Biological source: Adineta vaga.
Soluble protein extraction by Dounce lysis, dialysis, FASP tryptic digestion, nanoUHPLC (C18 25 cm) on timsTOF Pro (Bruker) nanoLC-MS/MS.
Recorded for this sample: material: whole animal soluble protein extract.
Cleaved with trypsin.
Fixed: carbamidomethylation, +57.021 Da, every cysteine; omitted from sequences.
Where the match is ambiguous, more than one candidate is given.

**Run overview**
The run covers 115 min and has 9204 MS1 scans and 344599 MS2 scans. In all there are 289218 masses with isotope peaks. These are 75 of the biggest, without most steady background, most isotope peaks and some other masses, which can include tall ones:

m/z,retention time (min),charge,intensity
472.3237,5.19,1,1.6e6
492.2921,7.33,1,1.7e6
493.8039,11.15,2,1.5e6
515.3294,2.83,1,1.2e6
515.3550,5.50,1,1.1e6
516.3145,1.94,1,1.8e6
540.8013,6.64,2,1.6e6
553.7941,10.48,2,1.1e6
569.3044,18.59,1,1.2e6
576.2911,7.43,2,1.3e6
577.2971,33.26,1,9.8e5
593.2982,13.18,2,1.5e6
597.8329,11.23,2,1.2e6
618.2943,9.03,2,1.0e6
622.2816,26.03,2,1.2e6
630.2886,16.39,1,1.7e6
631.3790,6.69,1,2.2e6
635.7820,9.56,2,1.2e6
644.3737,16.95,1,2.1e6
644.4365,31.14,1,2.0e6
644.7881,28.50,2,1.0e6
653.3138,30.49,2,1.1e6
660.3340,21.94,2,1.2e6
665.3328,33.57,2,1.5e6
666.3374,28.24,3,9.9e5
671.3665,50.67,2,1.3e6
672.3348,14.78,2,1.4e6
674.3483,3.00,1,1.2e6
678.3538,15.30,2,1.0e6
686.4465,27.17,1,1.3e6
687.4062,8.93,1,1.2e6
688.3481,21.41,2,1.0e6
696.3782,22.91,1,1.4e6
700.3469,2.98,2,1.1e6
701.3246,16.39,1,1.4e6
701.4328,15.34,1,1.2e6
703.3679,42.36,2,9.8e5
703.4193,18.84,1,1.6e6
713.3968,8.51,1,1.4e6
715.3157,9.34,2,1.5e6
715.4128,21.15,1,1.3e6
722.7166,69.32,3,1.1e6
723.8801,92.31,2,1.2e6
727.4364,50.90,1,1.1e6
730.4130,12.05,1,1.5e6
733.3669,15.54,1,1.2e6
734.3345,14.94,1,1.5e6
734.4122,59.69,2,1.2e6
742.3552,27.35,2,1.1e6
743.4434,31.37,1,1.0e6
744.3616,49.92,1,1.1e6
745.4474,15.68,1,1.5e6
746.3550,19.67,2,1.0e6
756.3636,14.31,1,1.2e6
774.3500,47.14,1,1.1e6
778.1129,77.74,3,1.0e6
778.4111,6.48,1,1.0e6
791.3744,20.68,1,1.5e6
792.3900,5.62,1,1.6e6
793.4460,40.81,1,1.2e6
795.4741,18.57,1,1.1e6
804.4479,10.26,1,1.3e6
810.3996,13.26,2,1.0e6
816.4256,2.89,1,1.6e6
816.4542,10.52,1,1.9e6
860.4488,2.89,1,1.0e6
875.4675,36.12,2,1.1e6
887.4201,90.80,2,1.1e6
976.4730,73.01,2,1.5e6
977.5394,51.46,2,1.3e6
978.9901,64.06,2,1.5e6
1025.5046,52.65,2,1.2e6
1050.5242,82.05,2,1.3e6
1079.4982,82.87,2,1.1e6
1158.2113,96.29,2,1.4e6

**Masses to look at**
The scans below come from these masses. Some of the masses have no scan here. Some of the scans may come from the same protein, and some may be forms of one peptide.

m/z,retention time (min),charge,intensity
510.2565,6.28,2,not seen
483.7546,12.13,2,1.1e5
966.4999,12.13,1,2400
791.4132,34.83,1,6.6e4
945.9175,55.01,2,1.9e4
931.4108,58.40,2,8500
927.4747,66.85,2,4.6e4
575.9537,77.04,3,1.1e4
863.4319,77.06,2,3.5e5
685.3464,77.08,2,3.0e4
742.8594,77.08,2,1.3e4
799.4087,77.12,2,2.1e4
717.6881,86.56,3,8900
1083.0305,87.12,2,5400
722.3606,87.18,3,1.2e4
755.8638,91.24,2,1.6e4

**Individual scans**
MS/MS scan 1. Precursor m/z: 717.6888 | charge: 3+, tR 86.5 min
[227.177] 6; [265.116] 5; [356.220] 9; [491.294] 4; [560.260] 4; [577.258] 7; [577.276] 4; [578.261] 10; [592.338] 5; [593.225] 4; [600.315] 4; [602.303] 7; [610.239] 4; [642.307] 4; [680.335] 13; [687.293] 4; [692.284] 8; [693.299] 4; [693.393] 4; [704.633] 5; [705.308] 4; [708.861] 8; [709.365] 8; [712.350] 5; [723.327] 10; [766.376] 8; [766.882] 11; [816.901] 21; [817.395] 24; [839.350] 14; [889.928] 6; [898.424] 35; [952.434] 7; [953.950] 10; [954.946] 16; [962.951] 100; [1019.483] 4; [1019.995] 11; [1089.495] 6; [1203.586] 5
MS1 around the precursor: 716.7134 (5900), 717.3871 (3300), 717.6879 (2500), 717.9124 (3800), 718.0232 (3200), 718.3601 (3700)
Best match: no peptide assigned

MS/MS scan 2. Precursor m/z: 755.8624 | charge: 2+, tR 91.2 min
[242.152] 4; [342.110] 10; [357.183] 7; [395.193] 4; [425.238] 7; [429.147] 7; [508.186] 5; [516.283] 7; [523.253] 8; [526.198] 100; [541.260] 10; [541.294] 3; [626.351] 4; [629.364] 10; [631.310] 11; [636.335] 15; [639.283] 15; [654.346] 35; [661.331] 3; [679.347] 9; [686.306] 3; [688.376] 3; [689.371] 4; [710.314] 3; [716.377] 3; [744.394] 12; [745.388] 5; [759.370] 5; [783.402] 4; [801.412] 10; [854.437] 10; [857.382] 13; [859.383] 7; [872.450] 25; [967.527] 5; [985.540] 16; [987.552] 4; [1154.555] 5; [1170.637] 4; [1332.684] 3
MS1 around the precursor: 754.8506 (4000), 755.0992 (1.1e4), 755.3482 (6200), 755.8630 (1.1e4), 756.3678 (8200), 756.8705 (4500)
Best match: GAIDPSIFALPSYC
Estimated probability: 0.99
Also possible: none
Source protein: Uncharacterized protein (EDS130_LOCUS13494, A0A814EWJ4, Adineta ricciae)
Identified fragments:
242.15 b3
342.11 y2
357.18 b4
429.15 y3
508.19 y4-H2O
516.28 internal-PSIFA
523.25 b6-H2O
526.20 y4
541.26 b6
626.35 a7
629.36 internal-PSIFAL
636.34 b7-H2O
639.28 y5
654.35 b7
710.31 y6
783.40 b8-H2O
801.41 b8
854.44 b9-H2O
857.38 y7
872.45 b9
967.53 b10-H2O
985.54 b10
1154.56 y10
1332.68 b13

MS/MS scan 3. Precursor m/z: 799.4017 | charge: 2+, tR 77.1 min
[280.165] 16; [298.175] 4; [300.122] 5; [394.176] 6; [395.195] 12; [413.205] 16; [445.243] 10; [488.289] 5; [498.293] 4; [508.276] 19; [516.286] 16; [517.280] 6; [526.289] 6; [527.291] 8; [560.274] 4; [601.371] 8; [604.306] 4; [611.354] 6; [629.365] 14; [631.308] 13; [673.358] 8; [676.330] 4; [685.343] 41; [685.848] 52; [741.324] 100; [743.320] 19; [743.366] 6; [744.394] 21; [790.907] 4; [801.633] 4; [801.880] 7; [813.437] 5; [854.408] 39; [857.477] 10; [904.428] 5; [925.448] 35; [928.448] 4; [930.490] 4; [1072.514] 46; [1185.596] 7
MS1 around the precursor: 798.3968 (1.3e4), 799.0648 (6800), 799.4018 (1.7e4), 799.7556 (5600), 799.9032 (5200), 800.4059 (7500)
Best match: IDPSIFALPSYCSK
Estimated probability: 0.99
Also possible: none
Source protein: Uncharacterized protein (EDS130_LOCUS13494, A0A814EWJ4, Adineta ricciae)
Identified fragments:
298.18 a3
394.18 y3
395.20 b4-H2O
413.21 b4
445.24 internal-PSIF
498.29 a5
508.28 b5-H2O
516.29 internal-PSIFA
526.29 b5
629.37 internal-PSIFAL
673.36 b6
685.34 y12++
685.85 y12++ iso1
741.32 y6
744.39 b7
854.41 y7
857.48 b8
925.45 y8
1072.51 y9
1185.60 y10

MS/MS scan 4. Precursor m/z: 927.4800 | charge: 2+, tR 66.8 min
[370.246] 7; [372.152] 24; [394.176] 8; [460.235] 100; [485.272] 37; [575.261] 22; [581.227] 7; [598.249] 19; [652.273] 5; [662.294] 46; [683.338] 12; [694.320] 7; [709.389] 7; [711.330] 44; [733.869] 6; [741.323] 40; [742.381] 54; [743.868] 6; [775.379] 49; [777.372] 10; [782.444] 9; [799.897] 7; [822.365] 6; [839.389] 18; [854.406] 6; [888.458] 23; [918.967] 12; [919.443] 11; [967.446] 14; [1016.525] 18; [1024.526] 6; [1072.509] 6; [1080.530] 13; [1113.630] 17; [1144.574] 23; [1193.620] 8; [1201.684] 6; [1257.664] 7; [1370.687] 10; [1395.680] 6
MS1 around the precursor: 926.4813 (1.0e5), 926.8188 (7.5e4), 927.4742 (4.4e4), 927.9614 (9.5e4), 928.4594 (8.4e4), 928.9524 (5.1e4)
Relative to scan 3, the neutral mass is about 256.16 Da heavier. The peaks in common include scan 3's y3, y6, y7 and y9. Moved by the same mass: that scan's b5 to 782.44 (b8 here), b8 to 1113.63 (b11 here).
Best match: KGAIDPSIFALPSYCSK
Estimated probability: 0.90
Also possible: none
Source protein: Uncharacterized protein (EDS130_LOCUS13494, A0A814EWJ4, Adineta ricciae)
Identified fragments:
370.25 b4
394.18 y3
485.27 b5
741.32 y6
782.44 b8
854.41 y7
918.97 prec-NH3++
1072.51 y9
1113.63 b11
Likely co-fragmented peptide: AANDPEIQQILSDPGMR (2+, m/z 927.96): b4 372.15, y4 460.24, y5 575.26, b6 598.25, y6 662.29, b7 711.33, y7 775.38, b8 839.39, y8 888.46, b9 967.45, y9 1016.53, b10 1080.53, y10 1144.57, b11 1193.62, y11 1257.66, b13 1395.68

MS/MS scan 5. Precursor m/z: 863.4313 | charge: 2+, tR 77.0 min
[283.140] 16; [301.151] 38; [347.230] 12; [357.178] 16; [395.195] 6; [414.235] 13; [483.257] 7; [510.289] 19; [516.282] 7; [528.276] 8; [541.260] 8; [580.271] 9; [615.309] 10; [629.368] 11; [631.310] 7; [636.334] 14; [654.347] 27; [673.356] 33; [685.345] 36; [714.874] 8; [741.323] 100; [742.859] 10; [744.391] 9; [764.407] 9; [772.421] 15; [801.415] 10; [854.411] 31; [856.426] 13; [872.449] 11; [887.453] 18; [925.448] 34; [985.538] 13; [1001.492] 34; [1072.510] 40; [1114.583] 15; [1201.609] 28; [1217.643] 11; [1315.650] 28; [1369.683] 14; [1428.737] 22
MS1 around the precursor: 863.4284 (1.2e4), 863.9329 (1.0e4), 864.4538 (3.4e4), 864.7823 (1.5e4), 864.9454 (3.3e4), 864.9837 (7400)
Relative to scan 3, the neutral mass is about 128.06 Da heavier. Shared peaks include scan 3's y6, y7, y8, y9 and y12++. Moved by the same mass: that scan's b4 to 541.26 (b6 here), b5 to 654.35 (b7 here), b6 to 801.42 (b8 here), b7 to 872.45 (b9 here), b8 to 985.54 (b10 here).
Best match: GAIDPSIFALPSYCSK
Estimated probability: 0.90
Also possible: none
Source protein: Uncharacterized protein (EDS130_LOCUS13494, A0A814EWJ4, Adineta ricciae)
Identified fragments:
357.18 b4
516.28 internal-PSIFA
541.26 b6
629.37 internal-PSIFAL
636.33 b7-H2O
654.35 b7
685.35 y12++
741.32 y6
742.86 y13++
801.42 b8
854.41 y7
872.45 b9
925.45 y8
985.54 b10
1072.51 y9
1369.68 y12

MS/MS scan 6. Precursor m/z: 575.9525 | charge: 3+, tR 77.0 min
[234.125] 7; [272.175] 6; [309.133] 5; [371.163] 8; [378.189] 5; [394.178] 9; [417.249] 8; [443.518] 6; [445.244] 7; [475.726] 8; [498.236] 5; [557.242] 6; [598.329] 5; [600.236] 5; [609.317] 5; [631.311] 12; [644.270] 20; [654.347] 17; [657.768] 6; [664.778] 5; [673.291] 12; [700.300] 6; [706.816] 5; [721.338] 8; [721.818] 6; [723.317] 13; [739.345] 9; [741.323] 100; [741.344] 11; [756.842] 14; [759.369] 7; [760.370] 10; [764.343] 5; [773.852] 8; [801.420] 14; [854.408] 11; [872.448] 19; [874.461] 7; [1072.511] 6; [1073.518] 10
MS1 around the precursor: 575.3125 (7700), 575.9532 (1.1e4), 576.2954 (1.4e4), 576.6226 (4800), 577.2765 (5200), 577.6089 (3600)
Same neutral mass as scan 5, in a different charge state and at about the same time. The peaks in common include scan 5's b7, b8, b9, y6, y7 and y9.
Best match: GAIDPSIFALPSYCSK
Estimated probability: 0.90
Also possible: none
Source protein: Uncharacterized protein (EDS130_LOCUS13494, A0A814EWJ4, Adineta ricciae)
Identified fragments:
371.16 y6++
394.18 y3
445.24 internal-PSIF
557.24 y4
644.27 y5
654.35 b7
723.32 y6-H2O
741.32 y6
801.42 b8
854.41 y7
872.45 b9
1072.51 y9

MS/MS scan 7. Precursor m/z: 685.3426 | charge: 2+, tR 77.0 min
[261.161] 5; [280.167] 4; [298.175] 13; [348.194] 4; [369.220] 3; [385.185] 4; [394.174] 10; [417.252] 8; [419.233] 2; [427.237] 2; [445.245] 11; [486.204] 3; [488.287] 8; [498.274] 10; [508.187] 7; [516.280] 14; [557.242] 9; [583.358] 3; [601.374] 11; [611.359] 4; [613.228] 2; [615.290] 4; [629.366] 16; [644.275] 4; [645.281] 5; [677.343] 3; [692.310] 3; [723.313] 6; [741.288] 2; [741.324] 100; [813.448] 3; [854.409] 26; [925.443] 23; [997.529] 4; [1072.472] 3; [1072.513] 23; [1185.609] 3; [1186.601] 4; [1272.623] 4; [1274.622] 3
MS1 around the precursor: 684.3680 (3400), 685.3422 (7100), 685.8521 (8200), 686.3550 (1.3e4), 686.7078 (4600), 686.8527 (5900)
Compared with scan 3, this peptide measures about 228.12 Da lighter. Recurring here: that scan's y3, y6, y7, y8, y9 and y10. Moved by the same mass: that scan's b5 to 298.18 (b3 here), b6 to 445.25 (b4 here), b7 to 516.28 (b5 here), b8 to 629.37 (b6 here).
Best match: PSIFALPSYCSK
Estimated probability: 0.99
Also possible: none
Source protein: Uncharacterized protein (EDS130_LOCUS13494, A0A814EWJ4, Adineta ricciae)
Identified fragments:
261.16 internal-IF
280.17 b3-H2O
298.18 b3
348.19 internal-SIF
394.17 y3
417.25 a4
427.24 b4-H2O
445.25 b4
488.29 a5
498.27 b5-H2O
508.19 internal-PSYC
516.28 b5
557.24 y4
601.37 a6
611.36 b6-H2O
629.37 b6
644.28 y5
723.31 y6-H2O
741.32 y6
813.45 b8
854.41 y7
925.44 y8
1072.51 y9
1185.61 y10
1272.62 y11

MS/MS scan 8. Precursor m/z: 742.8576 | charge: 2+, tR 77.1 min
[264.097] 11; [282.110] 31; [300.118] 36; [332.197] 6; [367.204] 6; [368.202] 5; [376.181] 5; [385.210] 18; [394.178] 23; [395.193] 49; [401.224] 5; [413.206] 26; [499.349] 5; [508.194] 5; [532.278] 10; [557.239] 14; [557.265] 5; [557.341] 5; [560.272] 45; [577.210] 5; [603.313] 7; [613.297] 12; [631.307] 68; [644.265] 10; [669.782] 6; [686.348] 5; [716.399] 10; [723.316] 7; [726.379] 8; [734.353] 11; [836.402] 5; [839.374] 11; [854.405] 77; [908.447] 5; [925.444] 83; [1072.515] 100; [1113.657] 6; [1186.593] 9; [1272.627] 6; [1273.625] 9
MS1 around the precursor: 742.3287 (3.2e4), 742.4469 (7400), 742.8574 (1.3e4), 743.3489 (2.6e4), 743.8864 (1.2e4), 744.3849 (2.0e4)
Compared with scan 3, the neutral mass is about 113.09 Da lighter. Recurring here: scan 3's y3, y7, y8 and y9. Moved by the same mass: scan 3's b4 to 300.12 (b3 here), b5 to 413.21 (b4 here), b6 to 560.27 (b5 here), b7 to 631.31 (b6 here).
Best match: DPSIFALPSYCSK
Estimated probability: 0.99
Also possible: none
Source protein: Uncharacterized protein (EDS130_LOCUS13494, A0A814EWJ4, Adineta ricciae)
Identified fragments:
282.11 b3-H2O
300.12 b3
332.20 internal-IFA
385.21 a4
394.18 y3
395.19 b4-H2O
413.21 b4
532.28 a5
557.24 y4
560.27 b5
603.31 a6
613.30 b6-H2O
631.31 b6
644.27 y5
723.32 y6-H2O
726.38 b7-H2O
734.35 prec-NH3++
836.40 y7-H2O
854.41 y7
925.44 y8
1072.52 y9
1272.63 y11
1273.63 y11 iso1

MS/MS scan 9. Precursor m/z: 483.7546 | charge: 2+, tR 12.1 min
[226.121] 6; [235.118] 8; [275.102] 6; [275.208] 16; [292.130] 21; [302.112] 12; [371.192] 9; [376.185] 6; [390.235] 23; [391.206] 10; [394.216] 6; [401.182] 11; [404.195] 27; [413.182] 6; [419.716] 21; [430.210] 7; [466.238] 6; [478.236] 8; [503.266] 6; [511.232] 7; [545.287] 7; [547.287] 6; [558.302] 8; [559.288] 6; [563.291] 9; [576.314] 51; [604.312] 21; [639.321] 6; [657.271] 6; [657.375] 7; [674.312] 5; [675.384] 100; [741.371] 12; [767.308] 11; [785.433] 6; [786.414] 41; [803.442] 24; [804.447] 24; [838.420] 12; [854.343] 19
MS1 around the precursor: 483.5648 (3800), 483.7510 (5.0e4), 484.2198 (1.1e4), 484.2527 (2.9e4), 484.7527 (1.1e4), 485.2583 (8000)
Best match: YQVWDKK
Estimated probability: 0.95
Also possible: none
Source protein: Uncharacterized protein (EDS130_LOCUS13494, A0A814EWJ4, Adineta ricciae)
Identified fragments:
275.10 b2-NH3
275.21 y2
292.13 b2
302.11 internal-WD
390.24 y3
401.18 internal-VWD
430.21 internal-WDK
558.30 y4-H2O
559.29 y4-NH3
576.31 y4
657.38 y5-H2O
675.38 y5
785.43 y6-H2O
786.41 y6-NH3
803.44 y6
804.45 y6 iso1

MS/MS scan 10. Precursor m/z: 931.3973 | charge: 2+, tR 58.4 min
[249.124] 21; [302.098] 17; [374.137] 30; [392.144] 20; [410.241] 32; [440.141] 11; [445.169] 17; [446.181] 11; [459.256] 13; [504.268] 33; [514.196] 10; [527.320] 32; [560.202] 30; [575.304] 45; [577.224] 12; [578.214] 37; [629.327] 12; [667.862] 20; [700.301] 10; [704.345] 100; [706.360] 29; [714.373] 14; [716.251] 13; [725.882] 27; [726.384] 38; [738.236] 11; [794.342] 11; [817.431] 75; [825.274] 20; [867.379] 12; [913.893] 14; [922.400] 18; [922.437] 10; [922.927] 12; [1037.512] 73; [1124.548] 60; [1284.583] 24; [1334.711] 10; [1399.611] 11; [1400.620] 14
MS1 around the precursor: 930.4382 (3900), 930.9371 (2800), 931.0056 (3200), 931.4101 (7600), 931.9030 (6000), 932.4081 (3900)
Best match: Q(+0.98)FDADCSGYIEADELK
Estimated probability: 0.99
Also possible: none
Source protein: a variant or close relative of EF-hand domain-containing protein (EDS130_LOCUS13388, A0A814EI58, Adineta ricciae)
Identified fragments:
249.12 a2
302.10 internal-DAD
374.14 b3-H2O
392.14 b3
445.17 b4-H2O
504.27 y4
560.20 b5-H2O
575.30 y5
578.21 b5
700.30 y12++
704.35 y6
738.24 b6
817.43 y7
825.27 b7
922.40 prec-H2O++
1037.51 y9
1124.55 y10
1284.58 y11
1399.61 y12
1400.62 y12 iso1

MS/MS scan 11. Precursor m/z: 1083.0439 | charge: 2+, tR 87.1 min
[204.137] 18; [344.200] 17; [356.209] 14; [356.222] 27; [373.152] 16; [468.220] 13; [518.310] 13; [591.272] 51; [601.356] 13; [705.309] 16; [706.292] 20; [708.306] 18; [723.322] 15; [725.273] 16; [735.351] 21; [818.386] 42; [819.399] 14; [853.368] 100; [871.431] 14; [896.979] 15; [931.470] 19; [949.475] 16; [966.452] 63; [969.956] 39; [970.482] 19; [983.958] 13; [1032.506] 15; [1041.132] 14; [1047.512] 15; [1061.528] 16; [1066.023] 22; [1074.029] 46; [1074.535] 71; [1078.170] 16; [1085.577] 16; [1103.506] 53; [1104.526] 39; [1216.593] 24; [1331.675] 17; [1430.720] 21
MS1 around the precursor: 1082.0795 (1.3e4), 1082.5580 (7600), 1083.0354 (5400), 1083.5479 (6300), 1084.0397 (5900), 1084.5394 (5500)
Best match: LIEYTDTILHIFDTNGDGK
Estimated probability: 0.99
Also possible: none
Source protein: a variant or close relative of EF-hand domain-containing protein (EDS130_LOCUS13388, A0A814EI58, Adineta ricciae)
Identified fragments:
204.14 y2
356.22 b3
591.27 y6
706.29 y7
735.35 b6
818.39 b7-H2O
853.37 y8
931.47 b8-H2O
949.48 b8
966.45 y9
969.96 y17++
1074.03 prec-H2O++
1074.54 prec-NH3++
1103.51 y10
1216.59 y11
1430.72 y13

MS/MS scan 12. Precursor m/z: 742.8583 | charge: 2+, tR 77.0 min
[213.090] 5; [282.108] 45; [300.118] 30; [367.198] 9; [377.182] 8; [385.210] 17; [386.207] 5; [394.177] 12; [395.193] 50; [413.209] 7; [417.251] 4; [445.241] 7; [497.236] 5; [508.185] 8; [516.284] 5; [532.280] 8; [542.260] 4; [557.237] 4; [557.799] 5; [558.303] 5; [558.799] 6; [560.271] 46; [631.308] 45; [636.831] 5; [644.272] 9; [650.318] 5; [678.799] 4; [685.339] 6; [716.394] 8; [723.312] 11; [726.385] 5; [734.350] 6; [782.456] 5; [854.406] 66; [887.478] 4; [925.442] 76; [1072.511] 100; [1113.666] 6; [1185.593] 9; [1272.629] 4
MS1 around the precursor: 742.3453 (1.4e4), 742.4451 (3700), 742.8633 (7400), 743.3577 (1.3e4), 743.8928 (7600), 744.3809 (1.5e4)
Same precursor as scan 8 and at about the same time. The peaks in common include that scan's b6, y3, y4, y5, y7, y8, y9 and y11.
Best match: DPSIFALPSYCSK
Estimated probability: 0.99
Also possible: none
Source protein: Uncharacterized protein (EDS130_LOCUS13494, A0A814EWJ4, Adineta ricciae)
Identified fragments:
213.09 b2
282.11 b3-H2O
300.12 b3
385.21 a4
394.18 y3
395.19 b4-H2O
413.21 b4
445.24 internal-PSIF
508.19 internal-PSYC
516.28 internal-PSIFA
532.28 a5
542.26 b5-H2O
557.24 y4
560.27 b5
631.31 b6
644.27 y5
685.34 y12++
723.31 y6-H2O
726.39 b7-H2O
734.35 prec-NH3++
854.41 y7
925.44 y8
1072.51 y9
1185.59 y10
1272.63 y11

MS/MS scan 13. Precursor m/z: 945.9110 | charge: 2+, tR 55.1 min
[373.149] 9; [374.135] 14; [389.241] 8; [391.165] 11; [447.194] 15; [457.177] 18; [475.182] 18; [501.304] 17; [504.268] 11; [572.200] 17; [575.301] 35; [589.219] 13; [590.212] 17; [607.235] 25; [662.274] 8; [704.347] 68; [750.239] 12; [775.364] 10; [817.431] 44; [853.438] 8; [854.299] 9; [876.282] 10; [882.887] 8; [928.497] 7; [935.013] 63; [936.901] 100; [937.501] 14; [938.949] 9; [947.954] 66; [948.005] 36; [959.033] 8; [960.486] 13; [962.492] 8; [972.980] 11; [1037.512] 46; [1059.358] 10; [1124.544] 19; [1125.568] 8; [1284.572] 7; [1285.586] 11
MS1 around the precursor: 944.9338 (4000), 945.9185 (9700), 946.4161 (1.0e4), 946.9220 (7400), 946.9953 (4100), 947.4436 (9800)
Best match: QFDTDCSGYIEADELK
Estimated probability: 0.99
Also possible: none
Source protein: EF-hand domain-containing protein (EDS130_LOCUS13388, A0A814EI58, Adineta ricciae)
Identified fragments:
373.15 b3-H2O
374.14 b3-NH3
389.24 y3
391.17 b3
475.18 b4-NH3
504.27 y4
575.30 y5
589.22 b5-H2O
590.21 b5-NH3
607.24 b5
704.35 y6
750.24 b6-NH3
817.43 y7
854.30 b7
936.90 prec-H2O++
962.49 y8-H2O
1037.51 y9
1124.54 y10
1284.57 y11

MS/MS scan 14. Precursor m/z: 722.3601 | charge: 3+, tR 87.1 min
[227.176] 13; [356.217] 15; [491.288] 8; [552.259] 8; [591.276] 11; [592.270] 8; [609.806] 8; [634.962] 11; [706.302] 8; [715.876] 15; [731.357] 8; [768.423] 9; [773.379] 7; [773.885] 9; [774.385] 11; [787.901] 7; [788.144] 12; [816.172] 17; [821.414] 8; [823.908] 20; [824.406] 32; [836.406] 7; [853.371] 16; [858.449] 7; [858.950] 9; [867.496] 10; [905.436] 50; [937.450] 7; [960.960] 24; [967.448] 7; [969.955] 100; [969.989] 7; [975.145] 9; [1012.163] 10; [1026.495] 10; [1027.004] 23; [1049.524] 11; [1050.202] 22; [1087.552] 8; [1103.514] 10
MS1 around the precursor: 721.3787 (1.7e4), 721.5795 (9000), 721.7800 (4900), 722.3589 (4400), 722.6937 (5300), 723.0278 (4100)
The same neutral mass as scan 11, at another charge and at about the same time. Recurring here: scan 11's b3, y6, y7, y8, y10 and y17++.
Best match: LIEYTDTILHIFDTNGDGK
Estimated probability: 0.99
Also possible: none
Source protein: a variant or close relative of EF-hand domain-containing protein (EDS130_LOCUS13388, A0A814EI58, Adineta ricciae)
Identified fragments:
227.18 b2
356.22 b3
552.26 y10++
591.28 y6
706.30 y7
715.88 y13++
773.38 y14++
773.89 y14++ iso1
774.39 y14++ iso2
787.90 b13++
823.91 y15++
824.41 y15++ iso1
836.41 b7
853.37 y8
905.44 y16++
960.96 y17-H2O++
969.96 y17++
1026.50 y18++
1027.00 y18++ iso1
1103.51 y10

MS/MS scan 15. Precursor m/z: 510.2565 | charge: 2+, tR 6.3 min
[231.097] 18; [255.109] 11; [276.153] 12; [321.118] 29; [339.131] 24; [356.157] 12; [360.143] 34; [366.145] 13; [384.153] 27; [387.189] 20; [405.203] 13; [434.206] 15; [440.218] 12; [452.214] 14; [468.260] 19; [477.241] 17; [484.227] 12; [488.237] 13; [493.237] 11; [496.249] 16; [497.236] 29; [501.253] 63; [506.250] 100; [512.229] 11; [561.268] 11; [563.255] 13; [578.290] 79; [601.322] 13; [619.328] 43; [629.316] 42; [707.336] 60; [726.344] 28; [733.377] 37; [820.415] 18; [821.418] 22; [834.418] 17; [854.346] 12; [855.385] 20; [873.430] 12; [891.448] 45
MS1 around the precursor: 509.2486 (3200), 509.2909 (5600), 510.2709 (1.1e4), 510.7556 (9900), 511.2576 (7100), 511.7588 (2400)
Best match: QGTNITEEK
Estimated probability: 0.99
Also possible: none
Source protein: EF-hand domain-containing protein (EDS130_LOCUS13388, A0A814EI58, Adineta ricciae)
Identified fragments:
231.10 internal-TE
276.15 y2
360.14 internal-TEE
384.15 b4-NH3
387.19 y3-H2O
405.20 y3
488.24 y4-H2O
496.25 b5-H2O
497.24 b5-NH3
501.25 prec-H2O++
506.25 y4
601.32 y5-H2O
619.33 y5
726.34 b7-H2O
733.38 y6
834.42 y7
855.39 b8-H2O
873.43 y8-H2O
891.45 y8

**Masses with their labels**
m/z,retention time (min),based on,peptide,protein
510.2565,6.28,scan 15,QGTNITEEK,EF-hand domain-containing protein (A0A814EI58)
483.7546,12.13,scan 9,YQVWDKK,Uncharacterized protein (A0A814EWJ4)
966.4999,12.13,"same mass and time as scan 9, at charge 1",YQVWDKK,Uncharacterized protein (A0A814EWJ4)
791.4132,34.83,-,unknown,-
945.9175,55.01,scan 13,QFDTDCSGYIEADELK,EF-hand domain-containing protein (A0A814EI58)
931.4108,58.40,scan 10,Q(+0.98)FDADCSGYIEADELK,a variant or close relative of EF-hand domain-containing protein (A0A814EI58)
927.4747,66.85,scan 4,KGAIDPSIFALPSYCSK,Uncharacterized protein (A0A814EWJ4)
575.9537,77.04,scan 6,GAIDPSIFALPSYCSK,Uncharacterized protein (A0A814EWJ4)
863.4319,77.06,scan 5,GAIDPSIFALPSYCSK,Uncharacterized protein (A0A814EWJ4)
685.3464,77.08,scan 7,PSIFALPSYCSK,Uncharacterized protein (A0A814EWJ4)
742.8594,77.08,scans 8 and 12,DPSIFALPSYCSK,Uncharacterized protein (A0A814EWJ4)
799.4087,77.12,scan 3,IDPSIFALPSYCSK,Uncharacterized protein (A0A814EWJ4)
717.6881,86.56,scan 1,unknown,-
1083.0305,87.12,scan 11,LIEYTDTILHIFDTNGDGK,a variant or close relative of EF-hand domain-containing protein (A0A814EI58)
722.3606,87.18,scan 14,LIEYTDTILHIFDTNGDGK,a variant or close relative of EF-hand domain-containing protein (A0A814EI58)
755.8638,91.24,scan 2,GAIDPSIFALPSYC,Uncharacterized protein (A0A814EWJ4)

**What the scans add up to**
- Scans 2, 3, 4, 5, 6, 7, 8, 9 and 12: 7 peptides of Uncharacterized protein (EDS130_LOCUS13494, A0A814EWJ4, Adineta ricciae). These scans cover residues 139-145 and 181-197 of its 211 residues.
- Scans 10, 11, 13, 14 and 15: 4 peptides of EF-hand domain-containing protein (EDS130_LOCUS13388, A0A814EI58, Adineta ricciae) or of its close relatives.